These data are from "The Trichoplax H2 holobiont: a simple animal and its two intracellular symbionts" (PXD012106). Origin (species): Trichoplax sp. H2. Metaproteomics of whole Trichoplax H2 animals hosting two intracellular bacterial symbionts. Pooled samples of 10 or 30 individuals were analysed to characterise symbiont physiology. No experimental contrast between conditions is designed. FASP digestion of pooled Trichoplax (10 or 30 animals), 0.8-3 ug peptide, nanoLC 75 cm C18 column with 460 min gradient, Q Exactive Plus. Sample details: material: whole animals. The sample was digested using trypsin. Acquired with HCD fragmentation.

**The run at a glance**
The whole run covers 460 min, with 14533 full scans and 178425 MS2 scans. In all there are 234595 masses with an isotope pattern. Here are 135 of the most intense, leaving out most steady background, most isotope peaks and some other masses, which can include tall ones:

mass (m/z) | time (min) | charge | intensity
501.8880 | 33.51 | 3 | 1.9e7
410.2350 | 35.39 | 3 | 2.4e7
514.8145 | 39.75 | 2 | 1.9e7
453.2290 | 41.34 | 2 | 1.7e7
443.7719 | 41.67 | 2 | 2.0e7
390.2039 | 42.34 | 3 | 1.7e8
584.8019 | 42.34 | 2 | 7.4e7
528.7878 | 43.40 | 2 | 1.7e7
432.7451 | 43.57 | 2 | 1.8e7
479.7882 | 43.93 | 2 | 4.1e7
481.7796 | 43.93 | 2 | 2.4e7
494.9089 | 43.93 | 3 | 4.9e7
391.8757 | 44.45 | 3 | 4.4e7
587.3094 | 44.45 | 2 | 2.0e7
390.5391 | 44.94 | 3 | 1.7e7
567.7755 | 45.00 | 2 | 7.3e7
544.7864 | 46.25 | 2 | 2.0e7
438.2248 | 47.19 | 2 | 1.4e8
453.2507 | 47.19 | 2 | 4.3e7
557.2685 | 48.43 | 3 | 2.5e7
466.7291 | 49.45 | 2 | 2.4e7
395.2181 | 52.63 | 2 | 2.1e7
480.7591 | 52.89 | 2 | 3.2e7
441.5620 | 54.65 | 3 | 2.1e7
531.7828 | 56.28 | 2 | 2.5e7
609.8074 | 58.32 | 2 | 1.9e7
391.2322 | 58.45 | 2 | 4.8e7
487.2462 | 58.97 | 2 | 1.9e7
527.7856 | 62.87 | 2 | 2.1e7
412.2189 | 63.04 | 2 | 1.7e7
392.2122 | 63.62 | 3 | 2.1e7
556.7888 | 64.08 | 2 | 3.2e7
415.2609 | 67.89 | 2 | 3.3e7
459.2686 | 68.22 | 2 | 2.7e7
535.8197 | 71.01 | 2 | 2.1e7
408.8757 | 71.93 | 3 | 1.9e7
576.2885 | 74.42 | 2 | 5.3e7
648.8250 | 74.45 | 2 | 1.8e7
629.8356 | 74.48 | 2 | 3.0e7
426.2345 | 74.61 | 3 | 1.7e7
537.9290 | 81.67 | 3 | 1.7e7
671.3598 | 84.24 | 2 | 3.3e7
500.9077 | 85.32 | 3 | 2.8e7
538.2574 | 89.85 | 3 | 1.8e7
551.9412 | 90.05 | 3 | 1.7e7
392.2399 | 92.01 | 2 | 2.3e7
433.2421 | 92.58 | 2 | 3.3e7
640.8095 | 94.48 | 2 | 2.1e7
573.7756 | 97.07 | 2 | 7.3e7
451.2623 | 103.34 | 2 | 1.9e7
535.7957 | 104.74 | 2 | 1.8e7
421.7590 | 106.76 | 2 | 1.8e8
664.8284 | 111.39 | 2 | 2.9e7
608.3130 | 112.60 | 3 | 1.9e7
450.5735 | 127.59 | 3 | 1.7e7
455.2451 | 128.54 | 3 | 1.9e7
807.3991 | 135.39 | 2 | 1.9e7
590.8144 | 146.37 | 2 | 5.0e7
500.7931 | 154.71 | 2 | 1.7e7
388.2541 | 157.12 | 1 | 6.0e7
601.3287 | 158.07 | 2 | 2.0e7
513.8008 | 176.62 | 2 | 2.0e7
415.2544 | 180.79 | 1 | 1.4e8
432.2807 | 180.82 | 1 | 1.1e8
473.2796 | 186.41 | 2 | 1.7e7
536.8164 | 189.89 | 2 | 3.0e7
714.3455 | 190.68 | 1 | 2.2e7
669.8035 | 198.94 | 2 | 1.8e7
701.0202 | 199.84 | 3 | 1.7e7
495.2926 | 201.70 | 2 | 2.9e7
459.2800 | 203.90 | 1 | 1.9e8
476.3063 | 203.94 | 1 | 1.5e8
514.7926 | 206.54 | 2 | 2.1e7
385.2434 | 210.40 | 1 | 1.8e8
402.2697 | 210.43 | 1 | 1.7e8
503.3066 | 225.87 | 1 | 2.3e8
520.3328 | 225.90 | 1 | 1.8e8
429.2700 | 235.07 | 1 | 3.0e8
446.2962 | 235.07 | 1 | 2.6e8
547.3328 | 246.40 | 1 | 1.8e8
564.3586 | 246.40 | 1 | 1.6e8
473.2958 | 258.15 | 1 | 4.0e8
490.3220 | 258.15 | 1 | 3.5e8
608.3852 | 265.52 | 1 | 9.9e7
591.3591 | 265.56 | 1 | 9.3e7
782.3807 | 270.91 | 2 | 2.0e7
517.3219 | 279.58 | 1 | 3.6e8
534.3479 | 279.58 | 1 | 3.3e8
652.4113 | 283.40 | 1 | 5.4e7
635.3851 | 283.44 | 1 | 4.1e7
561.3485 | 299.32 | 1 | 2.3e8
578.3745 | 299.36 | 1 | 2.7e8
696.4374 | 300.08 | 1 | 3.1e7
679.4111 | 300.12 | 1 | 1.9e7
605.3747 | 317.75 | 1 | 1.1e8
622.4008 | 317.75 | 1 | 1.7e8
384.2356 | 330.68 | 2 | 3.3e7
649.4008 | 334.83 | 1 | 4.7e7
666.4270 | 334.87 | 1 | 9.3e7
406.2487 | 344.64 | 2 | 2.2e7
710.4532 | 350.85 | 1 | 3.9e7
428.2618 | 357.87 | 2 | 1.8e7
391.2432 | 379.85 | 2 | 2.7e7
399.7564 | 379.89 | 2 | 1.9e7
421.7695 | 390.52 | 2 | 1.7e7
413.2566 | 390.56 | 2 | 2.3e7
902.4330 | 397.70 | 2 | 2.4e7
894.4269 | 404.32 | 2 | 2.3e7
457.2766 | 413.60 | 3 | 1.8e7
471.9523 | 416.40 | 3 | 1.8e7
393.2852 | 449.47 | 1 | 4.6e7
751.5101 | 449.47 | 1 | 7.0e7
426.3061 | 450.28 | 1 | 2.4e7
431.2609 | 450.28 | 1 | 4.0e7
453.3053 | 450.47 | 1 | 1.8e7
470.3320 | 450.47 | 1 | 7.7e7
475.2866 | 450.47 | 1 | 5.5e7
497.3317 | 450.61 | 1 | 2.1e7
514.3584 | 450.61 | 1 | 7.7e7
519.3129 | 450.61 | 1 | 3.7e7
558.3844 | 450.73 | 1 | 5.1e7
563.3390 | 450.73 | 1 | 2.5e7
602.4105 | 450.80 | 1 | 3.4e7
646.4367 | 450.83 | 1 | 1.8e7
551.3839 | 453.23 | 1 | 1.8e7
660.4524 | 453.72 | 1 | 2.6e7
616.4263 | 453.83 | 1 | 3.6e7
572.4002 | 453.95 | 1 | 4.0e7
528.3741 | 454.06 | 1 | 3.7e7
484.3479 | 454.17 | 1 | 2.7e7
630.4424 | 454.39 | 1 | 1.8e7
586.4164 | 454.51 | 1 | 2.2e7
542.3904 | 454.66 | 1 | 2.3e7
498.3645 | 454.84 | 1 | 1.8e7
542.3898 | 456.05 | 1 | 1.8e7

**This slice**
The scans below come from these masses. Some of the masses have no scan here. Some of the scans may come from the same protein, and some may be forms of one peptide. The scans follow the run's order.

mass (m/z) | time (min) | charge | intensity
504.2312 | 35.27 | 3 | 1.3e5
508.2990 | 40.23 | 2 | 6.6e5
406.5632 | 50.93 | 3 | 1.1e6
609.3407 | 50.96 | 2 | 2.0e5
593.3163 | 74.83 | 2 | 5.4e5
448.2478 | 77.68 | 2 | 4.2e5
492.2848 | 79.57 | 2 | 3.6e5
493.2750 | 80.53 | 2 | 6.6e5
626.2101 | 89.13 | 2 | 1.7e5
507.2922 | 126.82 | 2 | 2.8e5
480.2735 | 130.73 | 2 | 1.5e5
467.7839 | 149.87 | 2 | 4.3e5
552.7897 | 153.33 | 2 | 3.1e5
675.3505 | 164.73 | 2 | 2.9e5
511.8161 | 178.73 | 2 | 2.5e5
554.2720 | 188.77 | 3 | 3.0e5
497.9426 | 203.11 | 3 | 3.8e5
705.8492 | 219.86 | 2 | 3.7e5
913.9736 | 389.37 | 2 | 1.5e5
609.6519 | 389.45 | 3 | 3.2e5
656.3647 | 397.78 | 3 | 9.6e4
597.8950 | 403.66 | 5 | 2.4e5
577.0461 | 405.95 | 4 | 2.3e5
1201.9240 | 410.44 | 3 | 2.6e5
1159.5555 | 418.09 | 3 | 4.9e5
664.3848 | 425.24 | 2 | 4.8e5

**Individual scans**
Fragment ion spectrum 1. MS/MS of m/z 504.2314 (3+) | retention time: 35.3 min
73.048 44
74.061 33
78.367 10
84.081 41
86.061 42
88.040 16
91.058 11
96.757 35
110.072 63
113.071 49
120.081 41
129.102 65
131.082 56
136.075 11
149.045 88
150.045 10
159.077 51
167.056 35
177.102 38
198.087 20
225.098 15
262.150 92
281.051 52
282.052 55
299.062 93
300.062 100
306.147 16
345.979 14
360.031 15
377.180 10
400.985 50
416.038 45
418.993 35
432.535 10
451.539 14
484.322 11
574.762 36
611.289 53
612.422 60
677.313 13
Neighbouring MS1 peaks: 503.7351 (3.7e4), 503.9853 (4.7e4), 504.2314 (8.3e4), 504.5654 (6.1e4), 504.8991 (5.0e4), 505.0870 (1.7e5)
Peptide matches:
  GTGFGSHQQPHDSR: 90%
Annotated peaks: 262.150 [y2]; 377.180 [y3]; 611.289 [y5]; 306.147 [y5^2]; 574.762 [y10^2]; 432.535 [y11^3]; 451.539 [y12^3]; 159.077 [b2]; 198.087 [b3-18]; 131.082 [a2]; 74.061 [Imm-T]; 88.040 [Imm-D]; 110.072 [Imm-H]; 120.081 [Imm-F]

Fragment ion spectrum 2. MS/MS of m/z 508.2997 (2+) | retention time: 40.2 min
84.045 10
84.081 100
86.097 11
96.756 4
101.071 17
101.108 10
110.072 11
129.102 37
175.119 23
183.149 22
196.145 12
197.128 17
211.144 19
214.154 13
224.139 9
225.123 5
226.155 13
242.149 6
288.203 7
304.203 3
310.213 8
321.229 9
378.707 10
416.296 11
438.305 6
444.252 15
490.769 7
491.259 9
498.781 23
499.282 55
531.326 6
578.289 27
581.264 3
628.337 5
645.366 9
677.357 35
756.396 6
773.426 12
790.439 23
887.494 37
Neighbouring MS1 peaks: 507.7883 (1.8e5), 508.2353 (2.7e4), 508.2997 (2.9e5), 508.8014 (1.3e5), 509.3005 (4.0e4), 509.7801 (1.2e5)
Peptide matches:
  KPLVSTSQR: 99%
Annotated peaks: 175.119 [y1]; 491.259 [y4]; 578.289 [y5]; 677.357 [y6]; 790.439 [y7]; 887.494 [y8]; 444.252 [y8^2]; 226.155 [b2]; 438.305 [b4]; 321.229 [b3-18]; 211.144 [b4-17^2]; 101.108 [a1]; 310.213 [PLV internal]; 84.045 [Imm-Q-17]; 84.081 [Imm-K-17]; 86.097 [Imm-L/I]; 101.071 [Imm-Q]

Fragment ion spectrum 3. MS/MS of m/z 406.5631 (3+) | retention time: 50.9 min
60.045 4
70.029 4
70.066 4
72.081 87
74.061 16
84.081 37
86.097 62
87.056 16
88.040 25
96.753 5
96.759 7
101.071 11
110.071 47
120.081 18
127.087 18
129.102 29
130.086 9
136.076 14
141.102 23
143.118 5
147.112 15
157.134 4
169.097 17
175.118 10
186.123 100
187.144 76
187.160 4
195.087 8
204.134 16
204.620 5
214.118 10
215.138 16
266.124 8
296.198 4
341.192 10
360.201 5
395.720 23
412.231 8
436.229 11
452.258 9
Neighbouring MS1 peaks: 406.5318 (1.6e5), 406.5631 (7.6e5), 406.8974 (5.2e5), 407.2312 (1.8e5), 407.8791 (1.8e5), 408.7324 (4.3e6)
Peptide matches:
  NVTIAGHLAHGK: 99%
Annotated peaks: 147.112 [y1]; 74.061 [y1^2]; 204.134 [y2]; 341.192 [y3]; 412.231 [y4]; 360.201 [y7^2]; 395.720 [y8^2]; 452.258 [y9^2]; 214.118 [b2]; 129.102 [y1-18]; 130.086 [y1-17]; 87.056 [a1]; 186.123 [a2]; 187.144 [TI-28 internal]; 195.087 [GH internal]; 215.138 [TI internal]; 266.124 [AGH internal]; 72.081 [Imm-V]; 84.081 [Imm-K-17]; 86.097 [Imm-L/I]; 110.071 [Imm-H]

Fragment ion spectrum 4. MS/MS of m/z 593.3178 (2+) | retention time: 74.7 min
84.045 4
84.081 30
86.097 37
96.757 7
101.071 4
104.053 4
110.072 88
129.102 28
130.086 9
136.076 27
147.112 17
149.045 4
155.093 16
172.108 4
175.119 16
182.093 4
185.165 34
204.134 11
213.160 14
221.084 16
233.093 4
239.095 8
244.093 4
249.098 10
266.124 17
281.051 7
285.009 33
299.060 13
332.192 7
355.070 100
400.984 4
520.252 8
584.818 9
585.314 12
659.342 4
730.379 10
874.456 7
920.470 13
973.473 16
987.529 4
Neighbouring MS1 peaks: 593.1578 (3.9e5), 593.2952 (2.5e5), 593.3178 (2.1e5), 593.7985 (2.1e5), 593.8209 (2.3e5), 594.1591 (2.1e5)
Peptide matches:
  VINEAEQNLR: 90%
Annotated peaks: 175.119 [y1]; 659.342 [y5]; 730.379 [y6]; 973.473 [y8]; 213.160 [b2]; 185.165 [a2]; 84.045 [Imm-E-18]; 86.097 [Imm-L/I]; 101.071 [Imm-Q]

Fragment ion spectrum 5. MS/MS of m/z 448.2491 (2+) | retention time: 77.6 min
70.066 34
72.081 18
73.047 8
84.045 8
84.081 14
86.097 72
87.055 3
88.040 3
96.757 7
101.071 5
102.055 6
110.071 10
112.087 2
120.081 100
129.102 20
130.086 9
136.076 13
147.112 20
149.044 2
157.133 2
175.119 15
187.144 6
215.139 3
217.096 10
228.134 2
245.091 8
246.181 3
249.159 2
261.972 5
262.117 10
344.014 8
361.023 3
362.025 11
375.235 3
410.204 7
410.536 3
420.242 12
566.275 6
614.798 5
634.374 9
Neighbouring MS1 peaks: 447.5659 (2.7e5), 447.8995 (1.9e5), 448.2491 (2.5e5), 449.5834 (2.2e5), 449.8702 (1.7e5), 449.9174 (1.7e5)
Peptide matches:
  FNTISSVK: 95%
Annotated peaks: 147.112 [y1]; 246.181 [y2]; 420.242 [y4]; 634.374 [y6]; 262.117 [b2]; 129.102 [y1-18]; 130.086 [y1-17]; 245.091 [b2-17]; 187.144 [TI-28 internal]; 215.139 [TI internal]; 72.081 [Imm-V]; 84.081 [Imm-K-17]; 86.097 [Imm-L/I]; 87.055 [Imm-N]; 120.081 [Imm-F]

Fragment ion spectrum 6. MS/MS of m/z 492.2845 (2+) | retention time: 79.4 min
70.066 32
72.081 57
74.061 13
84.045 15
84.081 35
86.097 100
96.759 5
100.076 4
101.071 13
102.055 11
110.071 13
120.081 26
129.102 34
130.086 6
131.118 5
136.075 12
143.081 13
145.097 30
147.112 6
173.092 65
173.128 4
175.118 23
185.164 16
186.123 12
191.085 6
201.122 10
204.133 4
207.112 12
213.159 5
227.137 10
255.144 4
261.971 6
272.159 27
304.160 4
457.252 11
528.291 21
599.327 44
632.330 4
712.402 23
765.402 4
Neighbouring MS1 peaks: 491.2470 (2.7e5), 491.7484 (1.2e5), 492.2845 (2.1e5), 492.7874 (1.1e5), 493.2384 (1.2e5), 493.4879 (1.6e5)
Peptide matches:
  TAVLAAANPR: 99%
Annotated peaks: 175.118 [y1]; 457.252 [y4]; 528.291 [y5]; 599.327 [y6]; 173.092 [b2]; 272.159 [b3]; 712.402 [b8]; 255.144 [y2-17]; 74.061 [a1]; 145.097 [a2]; 143.081 [AA internal]; 185.164 [VL-28 internal]; 213.159 [VL internal]; 70.066 [Imm-P]; 72.081 [Imm-V]; 86.097 [Imm-L/I]

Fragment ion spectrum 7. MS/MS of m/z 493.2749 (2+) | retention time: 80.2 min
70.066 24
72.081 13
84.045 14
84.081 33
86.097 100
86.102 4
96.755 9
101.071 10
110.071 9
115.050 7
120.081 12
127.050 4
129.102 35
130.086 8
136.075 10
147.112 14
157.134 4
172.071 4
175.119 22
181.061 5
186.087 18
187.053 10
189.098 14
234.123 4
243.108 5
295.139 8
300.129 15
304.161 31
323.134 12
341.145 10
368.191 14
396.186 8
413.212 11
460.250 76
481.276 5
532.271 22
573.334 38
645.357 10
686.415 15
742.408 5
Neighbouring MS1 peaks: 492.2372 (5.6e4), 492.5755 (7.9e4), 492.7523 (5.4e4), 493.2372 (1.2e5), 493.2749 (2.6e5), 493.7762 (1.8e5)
Peptide matches:
  GGGQIIPTSR: 99%
Annotated peaks: 175.119 [y1]; 460.250 [y4]; 573.334 [y5]; 686.415 [y6]; 115.050 [b2]; 172.071 [b3]; 300.129 [b4]; 413.212 [b5]; 396.186 [b5-17]; 186.087 [GQ internal]; 243.108 [GGQ internal]; 70.066 [Imm-P]; 84.045 [Imm-Q-17]; 86.097 [Imm-L/I]; 101.071 [Imm-Q]

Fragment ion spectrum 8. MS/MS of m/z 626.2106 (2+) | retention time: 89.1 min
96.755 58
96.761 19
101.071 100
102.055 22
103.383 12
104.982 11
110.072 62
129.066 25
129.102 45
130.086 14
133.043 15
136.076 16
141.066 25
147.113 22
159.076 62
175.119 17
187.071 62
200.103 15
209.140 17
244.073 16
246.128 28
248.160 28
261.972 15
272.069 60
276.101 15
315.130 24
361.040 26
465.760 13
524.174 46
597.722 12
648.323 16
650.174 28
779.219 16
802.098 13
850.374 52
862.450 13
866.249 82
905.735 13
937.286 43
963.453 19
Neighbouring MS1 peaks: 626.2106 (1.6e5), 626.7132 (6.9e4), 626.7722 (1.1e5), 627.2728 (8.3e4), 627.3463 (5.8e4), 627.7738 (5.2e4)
Peptide matches: no confident match

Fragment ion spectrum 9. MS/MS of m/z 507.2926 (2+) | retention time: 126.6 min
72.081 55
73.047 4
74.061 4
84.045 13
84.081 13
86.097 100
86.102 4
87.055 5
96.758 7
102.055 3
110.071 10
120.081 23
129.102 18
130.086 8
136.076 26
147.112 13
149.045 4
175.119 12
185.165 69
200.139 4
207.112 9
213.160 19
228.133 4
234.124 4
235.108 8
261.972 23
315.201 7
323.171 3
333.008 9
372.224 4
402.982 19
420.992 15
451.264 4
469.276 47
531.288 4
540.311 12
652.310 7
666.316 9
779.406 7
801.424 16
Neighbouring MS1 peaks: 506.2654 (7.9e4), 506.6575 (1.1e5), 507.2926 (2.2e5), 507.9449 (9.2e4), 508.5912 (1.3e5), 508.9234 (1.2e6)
Peptide matches:
  VINFAPGPAK: 99%
Annotated peaks: 147.112 [y1]; 315.201 [y3]; 372.224 [y4]; 469.276 [y5]; 540.311 [y6]; 801.424 [y8]; 213.160 [b2]; 129.102 [y1-18]; 130.086 [y1-17]; 200.139 [y2-18]; 779.406 [b8-17]; 185.165 [a2]; 228.133 [IN internal]; 323.171 [APGP internal]; 72.081 [Imm-V]; 84.081 [Imm-K-17]; 86.097 [Imm-L/I]; 87.055 [Imm-N]; 120.081 [Imm-F]

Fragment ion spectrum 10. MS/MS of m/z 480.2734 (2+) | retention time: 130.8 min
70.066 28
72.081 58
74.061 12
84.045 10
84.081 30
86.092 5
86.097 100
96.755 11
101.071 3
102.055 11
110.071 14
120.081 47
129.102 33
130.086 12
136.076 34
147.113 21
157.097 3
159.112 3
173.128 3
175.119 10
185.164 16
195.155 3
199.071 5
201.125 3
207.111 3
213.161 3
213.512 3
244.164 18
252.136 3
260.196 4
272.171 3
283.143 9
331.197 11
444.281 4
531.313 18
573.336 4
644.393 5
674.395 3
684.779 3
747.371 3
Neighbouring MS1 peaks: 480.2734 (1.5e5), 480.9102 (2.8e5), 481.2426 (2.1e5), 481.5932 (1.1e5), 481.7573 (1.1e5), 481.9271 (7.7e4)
Peptide matches:
  ESVLSISPK: 99%
Annotated peaks: 147.113 [y1]; 244.164 [y2]; 331.197 [y3]; 444.281 [y4]; 531.313 [y5]; 644.393 [y6]; 129.102 [y1-18]; 130.086 [y1-17]; 199.071 [b2-18]; 102.055 [a1]; 173.128 [LS-28 internal]; 185.164 [VL-28 internal]; 201.125 [LS internal]; 213.161 [VL internal]; 70.066 [Imm-P]; 72.081 [Imm-V]; 84.045 [Imm-E-18]; 84.081 [Imm-K-17]; 86.097 [Imm-L/I]

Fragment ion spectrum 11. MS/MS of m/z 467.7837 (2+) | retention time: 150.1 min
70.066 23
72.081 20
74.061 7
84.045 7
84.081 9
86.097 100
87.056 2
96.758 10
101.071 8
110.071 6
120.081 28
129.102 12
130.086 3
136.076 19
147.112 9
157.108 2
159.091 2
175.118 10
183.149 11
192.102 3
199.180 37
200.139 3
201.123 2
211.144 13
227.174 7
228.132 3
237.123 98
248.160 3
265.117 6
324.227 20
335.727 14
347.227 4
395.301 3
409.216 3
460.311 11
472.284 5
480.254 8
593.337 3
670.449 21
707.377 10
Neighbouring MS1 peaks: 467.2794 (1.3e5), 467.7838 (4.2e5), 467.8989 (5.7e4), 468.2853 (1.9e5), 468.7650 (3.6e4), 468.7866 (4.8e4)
Peptide matches:
  TYPLLVTK: 99%
Annotated peaks: 147.112 [y1]; 248.160 [y2]; 347.227 [y3]; 460.311 [y4]; 670.449 [y6]; 335.727 [y6^2]; 265.117 [b2]; 129.102 [y1-18]; 130.086 [y1-17]; 74.061 [a1]; 237.123 [a2]; 183.149 [PL-28 internal]; 199.180 [LL-28 internal]; 201.123 [VT internal]; 211.144 [PL internal]; 227.174 [LL internal]; 324.227 [PLL internal]; 70.066 [Imm-P]; 72.081 [Imm-V]; 84.081 [Imm-K-17]; 86.097 [Imm-L/I]; 136.076 [Imm-Y]

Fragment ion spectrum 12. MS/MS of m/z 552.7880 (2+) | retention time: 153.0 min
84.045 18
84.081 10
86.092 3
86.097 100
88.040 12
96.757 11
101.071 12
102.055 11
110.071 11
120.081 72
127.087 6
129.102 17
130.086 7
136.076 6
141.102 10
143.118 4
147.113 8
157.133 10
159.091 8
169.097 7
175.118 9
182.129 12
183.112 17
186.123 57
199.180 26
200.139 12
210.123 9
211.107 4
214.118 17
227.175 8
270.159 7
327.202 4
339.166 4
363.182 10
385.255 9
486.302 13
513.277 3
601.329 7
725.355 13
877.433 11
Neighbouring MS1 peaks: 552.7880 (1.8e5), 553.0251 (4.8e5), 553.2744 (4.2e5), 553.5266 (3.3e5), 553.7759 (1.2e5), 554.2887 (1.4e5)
Peptide matches:
  QVEFDTPIR: 99%
Annotated peaks: 175.118 [y1]; 385.255 [y3]; 486.302 [y4]; 601.329 [y5]; 877.433 [y7]; 210.123 [b2-18]; 211.107 [b2-17]; 339.166 [b3-18]; 101.071 [a1]; 200.139 [a2]; 84.045 [Imm-E-18]; 86.097 [Imm-L/I]; 88.040 [Imm-D]; 102.055 [Imm-E]; 120.081 [Imm-F]

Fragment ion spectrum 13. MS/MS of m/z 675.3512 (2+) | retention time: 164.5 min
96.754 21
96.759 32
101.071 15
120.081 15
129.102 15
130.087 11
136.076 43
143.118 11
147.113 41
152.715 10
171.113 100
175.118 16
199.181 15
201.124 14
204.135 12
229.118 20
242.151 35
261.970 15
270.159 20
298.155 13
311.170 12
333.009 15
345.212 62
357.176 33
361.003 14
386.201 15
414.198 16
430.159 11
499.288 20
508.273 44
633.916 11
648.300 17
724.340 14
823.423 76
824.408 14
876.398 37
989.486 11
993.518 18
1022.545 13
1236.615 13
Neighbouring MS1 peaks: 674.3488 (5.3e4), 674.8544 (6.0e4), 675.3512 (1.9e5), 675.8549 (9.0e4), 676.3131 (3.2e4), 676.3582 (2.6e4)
Peptide matches:
  LGADGIVTDYPTK: 99%
Annotated peaks: 147.113 [y1]; 345.212 [y3]; 508.273 [y4]; 724.340 [y6]; 823.423 [y7]; 993.518 [y9]; 1236.615 [y12]; 171.113 [b2]; 242.151 [b3]; 357.176 [b4]; 414.198 [b5]; 129.102 [y1-18]; 130.087 [y1-17]; 824.408 [b9-18]; 143.118 [a2]; 386.201 [a5]; 201.124 [VT internal]; 136.076 [Imm-Y]

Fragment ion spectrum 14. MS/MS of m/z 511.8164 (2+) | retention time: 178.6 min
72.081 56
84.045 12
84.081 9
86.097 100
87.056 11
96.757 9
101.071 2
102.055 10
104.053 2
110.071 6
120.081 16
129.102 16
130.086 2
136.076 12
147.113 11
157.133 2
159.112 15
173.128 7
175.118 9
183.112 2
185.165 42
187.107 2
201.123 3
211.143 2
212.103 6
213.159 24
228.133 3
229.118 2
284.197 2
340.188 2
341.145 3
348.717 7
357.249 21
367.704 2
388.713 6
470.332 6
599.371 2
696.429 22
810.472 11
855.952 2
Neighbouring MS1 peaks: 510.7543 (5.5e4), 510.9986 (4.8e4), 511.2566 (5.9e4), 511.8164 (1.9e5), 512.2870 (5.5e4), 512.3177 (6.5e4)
Peptide matches:
  VLNPELPIK: 99%
Annotated peaks: 147.113 [y1]; 357.249 [y3]; 470.332 [y4]; 599.371 [y5]; 696.429 [y6]; 348.717 [y6^2]; 810.472 [y7]; 213.159 [b2]; 129.102 [y1-18]; 130.086 [y1-17]; 185.165 [a2]; 211.143 [LP internal]; 212.103 [NP internal]; 228.133 [LN internal]; 340.188 [PEL internal]; 341.145 [NPE internal]; 72.081 [Imm-V]; 84.045 [Imm-E-18]; 84.081 [Imm-K-17]; 86.097 [Imm-L/I]; 87.056 [Imm-N]; 102.055 [Imm-E]

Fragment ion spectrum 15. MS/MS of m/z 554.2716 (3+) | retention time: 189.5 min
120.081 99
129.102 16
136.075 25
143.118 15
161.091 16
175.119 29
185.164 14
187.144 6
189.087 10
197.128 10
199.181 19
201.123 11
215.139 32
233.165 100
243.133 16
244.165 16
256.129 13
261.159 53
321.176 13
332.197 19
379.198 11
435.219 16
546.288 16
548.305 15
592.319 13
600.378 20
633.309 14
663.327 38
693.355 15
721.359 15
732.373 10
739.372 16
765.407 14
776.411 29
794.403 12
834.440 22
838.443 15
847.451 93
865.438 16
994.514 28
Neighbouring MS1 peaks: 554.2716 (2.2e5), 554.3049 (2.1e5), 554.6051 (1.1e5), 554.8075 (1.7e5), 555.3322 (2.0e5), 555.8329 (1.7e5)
Peptide matches:
  TSLVDC(cam)FVEQTHPK: 90%
Annotated peaks: 244.165 [y2]; 739.372 [y6]; 838.443 [y7]; 189.087 [b2]; 129.102 [y1-18]; 592.319 [y5-18]; 721.359 [y6-18]; 161.091 [a2]; 120.081 [Imm-F]
Probably mixed in: IFAIDINSSK, 2+, precursor 554.31. Ions: 261.159 [b2]; 321.176 [y3]; 332.197 [b3]; 435.219 [y4]; 548.305 [y5]; 663.327 [y6]; 776.411 [y7]; 847.451 [y8]; 994.514 [y9]

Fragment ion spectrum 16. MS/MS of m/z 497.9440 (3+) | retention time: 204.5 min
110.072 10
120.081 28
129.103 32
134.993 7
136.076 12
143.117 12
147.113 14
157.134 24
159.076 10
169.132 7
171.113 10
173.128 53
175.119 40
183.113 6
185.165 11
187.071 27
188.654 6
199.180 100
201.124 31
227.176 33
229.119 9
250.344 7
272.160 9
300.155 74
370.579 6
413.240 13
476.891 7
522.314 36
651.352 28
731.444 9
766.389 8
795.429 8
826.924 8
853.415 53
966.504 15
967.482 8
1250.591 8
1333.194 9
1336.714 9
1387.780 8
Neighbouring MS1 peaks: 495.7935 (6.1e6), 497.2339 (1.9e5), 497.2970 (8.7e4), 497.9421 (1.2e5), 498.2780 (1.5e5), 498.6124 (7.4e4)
Peptide matches:
  ILDAIISDEPIHR: 99%
Annotated peaks: 175.119 [y1]; 522.314 [y4]; 651.352 [y5]; 766.389 [y6]; 853.415 [y7]; 966.504 [y8]; 227.176 [b2]; 413.240 [b4]; 199.180 [a2]; 159.076 [DA-28 internal]; 173.128 [IS-28 internal]; 183.113 [IS-18 internal]; 187.071 [DA internal]; 201.124 [IS internal]; 229.119 [LD internal]; 300.155 [LDA internal]; 110.072 [Imm-H]

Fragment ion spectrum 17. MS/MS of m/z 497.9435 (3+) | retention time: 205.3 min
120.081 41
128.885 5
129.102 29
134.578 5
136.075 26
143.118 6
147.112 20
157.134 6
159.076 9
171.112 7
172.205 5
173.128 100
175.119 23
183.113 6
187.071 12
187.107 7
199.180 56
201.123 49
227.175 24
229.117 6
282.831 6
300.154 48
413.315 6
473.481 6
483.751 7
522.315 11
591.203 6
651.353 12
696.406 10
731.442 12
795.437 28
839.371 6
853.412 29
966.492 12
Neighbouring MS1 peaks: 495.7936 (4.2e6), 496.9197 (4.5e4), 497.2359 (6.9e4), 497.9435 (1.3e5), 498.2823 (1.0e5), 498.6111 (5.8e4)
Same precursor as scan 16. The peaks in common include scan 16's b2, y1, y4, y5, y7 and y8.
Peptide matches:
  ILDAIISDEPIHR: 99%
Annotated peaks: 175.119 [y1]; 522.315 [y4]; 651.353 [y5]; 853.412 [y7]; 966.492 [y8]; 483.751 [y8^2]; 227.175 [b2]; 199.180 [a2]; 300.154 [LDA internal]

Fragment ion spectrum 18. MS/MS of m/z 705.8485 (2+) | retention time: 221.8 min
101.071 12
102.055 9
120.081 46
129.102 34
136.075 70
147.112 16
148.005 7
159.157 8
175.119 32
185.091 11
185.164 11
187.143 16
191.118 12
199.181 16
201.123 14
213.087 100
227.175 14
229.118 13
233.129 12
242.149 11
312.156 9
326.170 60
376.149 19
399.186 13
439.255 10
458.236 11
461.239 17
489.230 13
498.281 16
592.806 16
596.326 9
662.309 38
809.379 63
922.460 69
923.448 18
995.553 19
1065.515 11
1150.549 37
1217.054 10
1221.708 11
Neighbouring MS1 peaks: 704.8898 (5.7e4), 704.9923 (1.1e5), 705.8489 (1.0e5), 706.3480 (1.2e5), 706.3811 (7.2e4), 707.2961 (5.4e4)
Peptide matches:
  YPDILFTEQER: 99%
Annotated peaks: 175.119 [y1]; 662.309 [y5]; 809.379 [y6]; 922.460 [y7]; 376.149 [b3]; 489.230 [b4]; 233.129 [a2]; 461.239 [a4]; 326.170 [PDI internal]; 439.255 [PDIL internal]; 101.071 [Imm-Q]; 102.055 [Imm-E]; 120.081 [Imm-F]; 136.075 [Imm-Y]

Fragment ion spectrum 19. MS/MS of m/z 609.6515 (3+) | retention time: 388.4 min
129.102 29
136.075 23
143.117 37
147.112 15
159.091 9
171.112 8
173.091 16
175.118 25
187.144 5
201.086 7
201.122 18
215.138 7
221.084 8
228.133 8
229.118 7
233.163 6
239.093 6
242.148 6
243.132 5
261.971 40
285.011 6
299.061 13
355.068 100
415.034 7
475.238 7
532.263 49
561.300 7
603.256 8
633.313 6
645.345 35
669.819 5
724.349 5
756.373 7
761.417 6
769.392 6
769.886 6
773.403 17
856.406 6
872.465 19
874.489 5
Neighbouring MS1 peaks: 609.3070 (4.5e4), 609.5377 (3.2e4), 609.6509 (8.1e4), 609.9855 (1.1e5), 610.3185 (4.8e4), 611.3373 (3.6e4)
Peptide matches:
  GIAEDIEAGVVQIGWNR: 99%
Annotated peaks: 175.118 [y1]; 475.238 [y3]; 532.263 [y4]; 645.345 [y5]; 773.403 [y6]; 872.465 [y7]; 171.112 [b2]; 242.148 [b3]; 856.406 [b9]; 756.373 [y6-17]; 143.117 [a2]; 228.133 [AGV internal]; 159.091 [Imm-W]

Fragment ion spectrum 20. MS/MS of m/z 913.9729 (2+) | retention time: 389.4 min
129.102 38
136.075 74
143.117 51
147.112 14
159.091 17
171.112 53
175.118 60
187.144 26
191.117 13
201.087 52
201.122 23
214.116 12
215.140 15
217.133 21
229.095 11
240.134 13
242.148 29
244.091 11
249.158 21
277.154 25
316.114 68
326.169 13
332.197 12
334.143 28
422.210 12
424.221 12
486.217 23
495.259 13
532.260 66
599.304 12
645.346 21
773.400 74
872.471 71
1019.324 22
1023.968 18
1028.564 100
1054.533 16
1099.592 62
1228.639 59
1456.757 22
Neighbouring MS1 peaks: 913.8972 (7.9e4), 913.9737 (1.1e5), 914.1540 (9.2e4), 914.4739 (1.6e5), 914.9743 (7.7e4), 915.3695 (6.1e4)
The same neutral mass as scan 19, at another charge. Recurring here: scan 19's b2, b3, y1, y4, y5, y6 and y7.
Peptide matches:
  GIAEDIEAGVVQIGWNR: 99%
Annotated peaks: 175.118 [y1]; 532.260 [y4]; 645.346 [y5]; 773.400 [y6]; 872.471 [y7]; 1028.564 [y9]; 1099.592 [y10]; 1228.639 [y11]; 1456.757 [y13]; 171.112 [b2]; 242.148 [b3]; 486.217 [b5]; 599.304 [b6]; 1054.533 [b11]; 143.117 [a2]; 201.087 [AE internal]; 316.114 [AED internal]; 159.091 [Imm-W]

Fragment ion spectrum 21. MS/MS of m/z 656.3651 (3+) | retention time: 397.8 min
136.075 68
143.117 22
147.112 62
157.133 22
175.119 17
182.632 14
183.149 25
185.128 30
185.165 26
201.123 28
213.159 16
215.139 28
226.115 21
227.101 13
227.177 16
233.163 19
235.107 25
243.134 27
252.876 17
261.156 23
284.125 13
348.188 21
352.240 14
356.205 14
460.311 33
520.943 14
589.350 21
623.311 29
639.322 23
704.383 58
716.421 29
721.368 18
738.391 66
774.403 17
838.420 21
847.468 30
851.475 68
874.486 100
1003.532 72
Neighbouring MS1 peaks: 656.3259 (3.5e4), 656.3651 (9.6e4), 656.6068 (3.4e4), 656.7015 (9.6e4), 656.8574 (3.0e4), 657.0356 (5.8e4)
Peptide matches:
  IPAGNWVLIEGIDESIIK: 99%
Annotated peaks: 147.112 [y1]; 460.311 [y4]; 589.350 [y5]; 704.383 [y6]; 874.486 [y8]; 1003.532 [y9]; 639.322 [b6]; 738.391 [b7]; 851.475 [b8]; 721.368 [b7-17]; 183.149 [a2]; 185.165 [VL-28 internal]; 201.123 [SI internal]; 213.159 [VL internal]; 215.139 [IE-28 internal]; 243.134 [IE internal]

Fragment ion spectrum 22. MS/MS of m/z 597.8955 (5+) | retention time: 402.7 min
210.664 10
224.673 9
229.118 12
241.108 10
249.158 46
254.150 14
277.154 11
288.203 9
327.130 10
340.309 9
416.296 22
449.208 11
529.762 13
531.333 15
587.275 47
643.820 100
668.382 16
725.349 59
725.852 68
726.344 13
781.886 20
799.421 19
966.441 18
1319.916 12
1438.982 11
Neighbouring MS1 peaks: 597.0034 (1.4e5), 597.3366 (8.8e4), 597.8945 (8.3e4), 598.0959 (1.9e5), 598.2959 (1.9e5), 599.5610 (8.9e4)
Peptide matches:
  VEESGEHVVLGTGELYLDC(cam)VMHDLRK: 90%
Annotated peaks: 416.296 [y3]; 668.382 [y5]; 799.421 [y6]; 529.762 [y8^2]; 587.275 [y9^2]; 643.820 [y10^2]; 725.349 [y11^2]; 781.886 [y12^2]; 229.118 [b2]; 966.441 [b9]; 249.158 [LY-28 internal]; 277.154 [LY internal]; 725.852 [y11^2 isotope]

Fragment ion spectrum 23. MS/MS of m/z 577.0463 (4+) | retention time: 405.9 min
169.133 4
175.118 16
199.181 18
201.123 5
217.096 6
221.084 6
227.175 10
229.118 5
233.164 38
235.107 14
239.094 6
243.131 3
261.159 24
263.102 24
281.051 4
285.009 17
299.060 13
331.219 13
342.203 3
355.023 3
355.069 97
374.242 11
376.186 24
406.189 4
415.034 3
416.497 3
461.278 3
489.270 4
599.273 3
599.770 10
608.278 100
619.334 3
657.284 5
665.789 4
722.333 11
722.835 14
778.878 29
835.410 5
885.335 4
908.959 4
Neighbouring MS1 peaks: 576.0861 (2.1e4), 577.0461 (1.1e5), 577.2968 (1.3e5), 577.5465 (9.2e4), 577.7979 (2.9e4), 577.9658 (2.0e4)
Peptide matches:
  FDLIFLILDPQHEDYDRR: 99%
Annotated peaks: 175.118 [y1]; 331.219 [y2]; 608.278 [y9^2]; 665.789 [y10^2]; 722.333 [y11^2]; 778.878 [y12^2]; 835.410 [y13^2]; 908.959 [y14^2]; 263.102 [b2]; 376.186 [b3]; 489.270 [b4]; 599.273 [y9-18^2]; 599.770 [y9-17^2]; 657.284 [y10-17^2]; 235.107 [a2]; 461.278 [a4]; 199.181 [LI-28 internal]; 201.123 [DL-28 internal]; 227.175 [LI internal]; 229.118 [DL internal]; 233.164 [IF-28 internal]; 261.159 [IF internal]; 342.203 [DLI internal]; 374.242 [LIF internal]; 722.835 [y11^2 isotope]

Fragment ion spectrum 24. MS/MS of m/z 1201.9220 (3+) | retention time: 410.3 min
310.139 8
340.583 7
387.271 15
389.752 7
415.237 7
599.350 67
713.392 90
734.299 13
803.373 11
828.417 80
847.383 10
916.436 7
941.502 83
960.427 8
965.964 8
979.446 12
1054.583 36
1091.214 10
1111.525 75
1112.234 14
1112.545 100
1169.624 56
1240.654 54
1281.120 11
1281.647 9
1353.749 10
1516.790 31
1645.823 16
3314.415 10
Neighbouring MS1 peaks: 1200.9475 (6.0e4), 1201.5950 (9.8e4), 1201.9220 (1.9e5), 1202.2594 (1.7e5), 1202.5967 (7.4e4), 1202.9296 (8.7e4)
Peptide matches:
  KFTFTEDELPETEYNIEYLADILDNPDLVR via the M+1 peak: 90%
Annotated peaks: 387.271 [y3]; 599.350 [y5]; 713.392 [y6]; 828.417 [y7]; 941.502 [y8]; 1054.583 [y9]; 1169.624 [y10]; 1240.654 [y11]; 1353.749 [y12]; 1516.790 [y13]; 1645.823 [y14]; 1111.525 [b9]; 979.446 [b16^2]; 734.299 [PETEYN internal]

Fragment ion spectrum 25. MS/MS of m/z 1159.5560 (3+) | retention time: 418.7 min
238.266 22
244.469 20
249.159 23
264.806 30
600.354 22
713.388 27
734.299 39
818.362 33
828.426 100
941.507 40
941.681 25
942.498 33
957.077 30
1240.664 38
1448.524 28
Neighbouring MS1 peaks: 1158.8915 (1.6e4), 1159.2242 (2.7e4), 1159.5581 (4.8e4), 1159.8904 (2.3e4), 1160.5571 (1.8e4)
Peptide matches:
  FTFTEDELPETEYNIEYLADILDNPDLVR via the M+2 peak: 60%
  anything else: 40%
Annotated peaks: 713.388 [y6]; 828.426 [y7]; 941.507 [y8]; 1240.664 [y11]; 734.299 [PETEYN internal]

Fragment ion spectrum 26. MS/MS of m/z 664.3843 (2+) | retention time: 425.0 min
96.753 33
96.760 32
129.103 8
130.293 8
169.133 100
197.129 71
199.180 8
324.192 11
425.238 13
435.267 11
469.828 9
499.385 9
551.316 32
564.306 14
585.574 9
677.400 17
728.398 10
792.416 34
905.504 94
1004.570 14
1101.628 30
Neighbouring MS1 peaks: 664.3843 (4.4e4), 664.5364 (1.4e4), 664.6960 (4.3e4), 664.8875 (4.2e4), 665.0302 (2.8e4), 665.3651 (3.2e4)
Peptide matches:
  (ac)-ALPVLDLELFR: 99%
Annotated peaks: 435.267 [y3]; 564.306 [y4]; 677.400 [y5]; 792.416 [y6]; 905.504 [y7]; 1004.570 [y8]; 1101.628 [y9]; 551.316 [y9^2]; 324.192 [b3]; 169.133 [PV-28 internal]; 197.129 [PV internal]; 425.238 [PVLD internal]

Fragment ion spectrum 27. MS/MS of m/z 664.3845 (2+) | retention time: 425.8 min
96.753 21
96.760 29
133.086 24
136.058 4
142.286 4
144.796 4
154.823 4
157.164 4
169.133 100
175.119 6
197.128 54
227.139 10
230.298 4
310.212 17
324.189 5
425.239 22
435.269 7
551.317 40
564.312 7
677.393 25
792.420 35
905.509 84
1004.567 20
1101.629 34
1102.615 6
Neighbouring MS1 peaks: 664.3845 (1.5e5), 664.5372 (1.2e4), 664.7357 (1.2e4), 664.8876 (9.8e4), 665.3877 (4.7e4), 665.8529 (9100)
The same precursor as scan 26. Shared peaks include that scan's y3, y4, y5, y6, y7, y8, y9 and y9^2.
Peptide matches:
  (ac)-ALPVLDLELFR: 99%
Annotated peaks: 175.119 [y1]; 435.269 [y3]; 564.312 [y4]; 677.393 [y5]; 792.420 [y6]; 905.509 [y7]; 1004.567 [y8]; 1101.629 [y9]; 551.317 [y9^2]; 227.139 [b2]; 324.189 [b3]; 169.133 [PV-28 internal]; 197.128 [PV internal]; 310.212 [LPV internal]; 425.239 [PVLD internal]

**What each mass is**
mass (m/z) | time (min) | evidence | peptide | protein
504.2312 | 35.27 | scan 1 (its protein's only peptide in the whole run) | GTGFGSHQQPHDSR | Uncharacterized protein (B3S720) (rests on one peptide)
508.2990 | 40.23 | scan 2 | KPLVSTSQR | Tr-type G domain-containing protein (B3RQS2)
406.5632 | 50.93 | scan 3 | NVTIAGHLAHGK | Tr-type G domain-containing protein (B3RQS2)
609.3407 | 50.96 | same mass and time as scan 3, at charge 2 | NVTIAGHLAHGK | Tr-type G domain-containing protein (B3RQS2)
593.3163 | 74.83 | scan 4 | VINEAEQNLR | Phosphoserine aminotransferase (B3S7Q4)
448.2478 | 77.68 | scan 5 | FNTISSVK | Tr-type G domain-containing protein (B3RQS2)
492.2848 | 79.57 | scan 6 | TAVLAAANPR | DNA replication licensing factor MCM4 (B3RJ34)
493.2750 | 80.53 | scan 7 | GGGQIIPTSR | Tr-type G domain-containing protein (B3RQS2)
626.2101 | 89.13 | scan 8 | unassigned | -
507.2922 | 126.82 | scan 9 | VINFAPGPAK | Phosphoserine aminotransferase (B3S7Q4)
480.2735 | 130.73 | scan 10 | ESVLSISPK | FACT complex subunit (B3RJ01)
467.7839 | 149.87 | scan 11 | TYPLLVTK | Tr-type G domain-containing protein (B3RQS2)
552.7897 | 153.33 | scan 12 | QVEFDTPIR | FACT complex subunit (B3RJ01)
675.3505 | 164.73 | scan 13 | LGADGIVTDYPTK | GP-PDE domain-containing protein (B3S532)
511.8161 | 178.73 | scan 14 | VLNPELPIK | GP-PDE domain-containing protein (B3S532)
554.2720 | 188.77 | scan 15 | TSLVDC(cam)FVEQTHPK | Tr-type G domain-containing protein (B3RQS2)
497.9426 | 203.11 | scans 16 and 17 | ILDAIISDEPIHR | Tr-type G domain-containing protein (B3RQS2)
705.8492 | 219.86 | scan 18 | YPDILFTEQER | Tr-type G domain-containing protein (B3RQS2)
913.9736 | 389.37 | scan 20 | GIAEDIEAGVVQIGWNR | Tr-type G domain-containing protein (B3RQS2)
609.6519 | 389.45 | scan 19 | GIAEDIEAGVVQIGWNR | Tr-type G domain-containing protein (B3RQS2)
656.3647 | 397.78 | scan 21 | IPAGNWVLIEGIDESIIK | Tr-type G domain-containing protein (B3RQS2)
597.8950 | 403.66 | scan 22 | VEESGEHVVLGTGELYLDC(cam)VMHDLRK | Tr-type G domain-containing protein (B3RQS2)
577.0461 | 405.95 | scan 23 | FDLIFLILDPQHEDYDRR | DNA replication licensing factor MCM4 (B3RJ34)
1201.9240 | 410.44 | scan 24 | KFTFTEDELPETEYNIEYLADILDNPDLVR via the M+1 peak | Tr-type G domain-containing protein (B3RQS2)
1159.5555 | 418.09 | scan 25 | FTFTEDELPETEYNIEYLADILDNPDLVR via the M+2 peak (uncertain) | Tr-type G domain-containing protein (B3RQS2), if the peptide is right
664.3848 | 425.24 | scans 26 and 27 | (ac)-ALPVLDLELFR | FACT complex subunit (B3RJ01)

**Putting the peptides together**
- Scans 2, 3, 5, 7, 11, 15, 16, 17, 18, 19, 20, 21, 22 and 24: 12 peptides of Tr-type G domain-containing protein (TRIADDRAFT_22861, B3RQS2, Trichoplax adhaerens). These scans cover residues 101-156, 167-177, 360-368, 545-562, 583-590, 614-647, 696-712 and 792-814 of its 968 residues. Scan 25 may belong here too.
- Scans 4 and 9: 2 peptides of Phosphoserine aminotransferase (TRIADDRAFT_38236, B3S7Q4, Trichoplax adhaerens). These scans cover residues 6-15 and 51-60 of its 367 residues.
- Scans 6 and 23: 2 peptides of DNA replication licensing factor MCM4 (TRIADDRAFT_35366, B3RJ34, Trichoplax adhaerens). These scans cover residues 418-427 and 451-468 of its 670 residues.
- Scans 10, 12, 26 and 27: 3 peptides of FACT complex subunit (TRIADDRAFT_18255, B3RJ01, Trichoplax adhaerens). These scans cover residues 2-12, 355-363 and 784-792 of its 1022 residues.
- Scans 13 and 14: 2 peptides of GP-PDE domain-containing protein (TRIADDRAFT_59178, B3S532, Trichoplax adhaerens). These scans cover residues 251-259 and 304-316 of its 327 residues.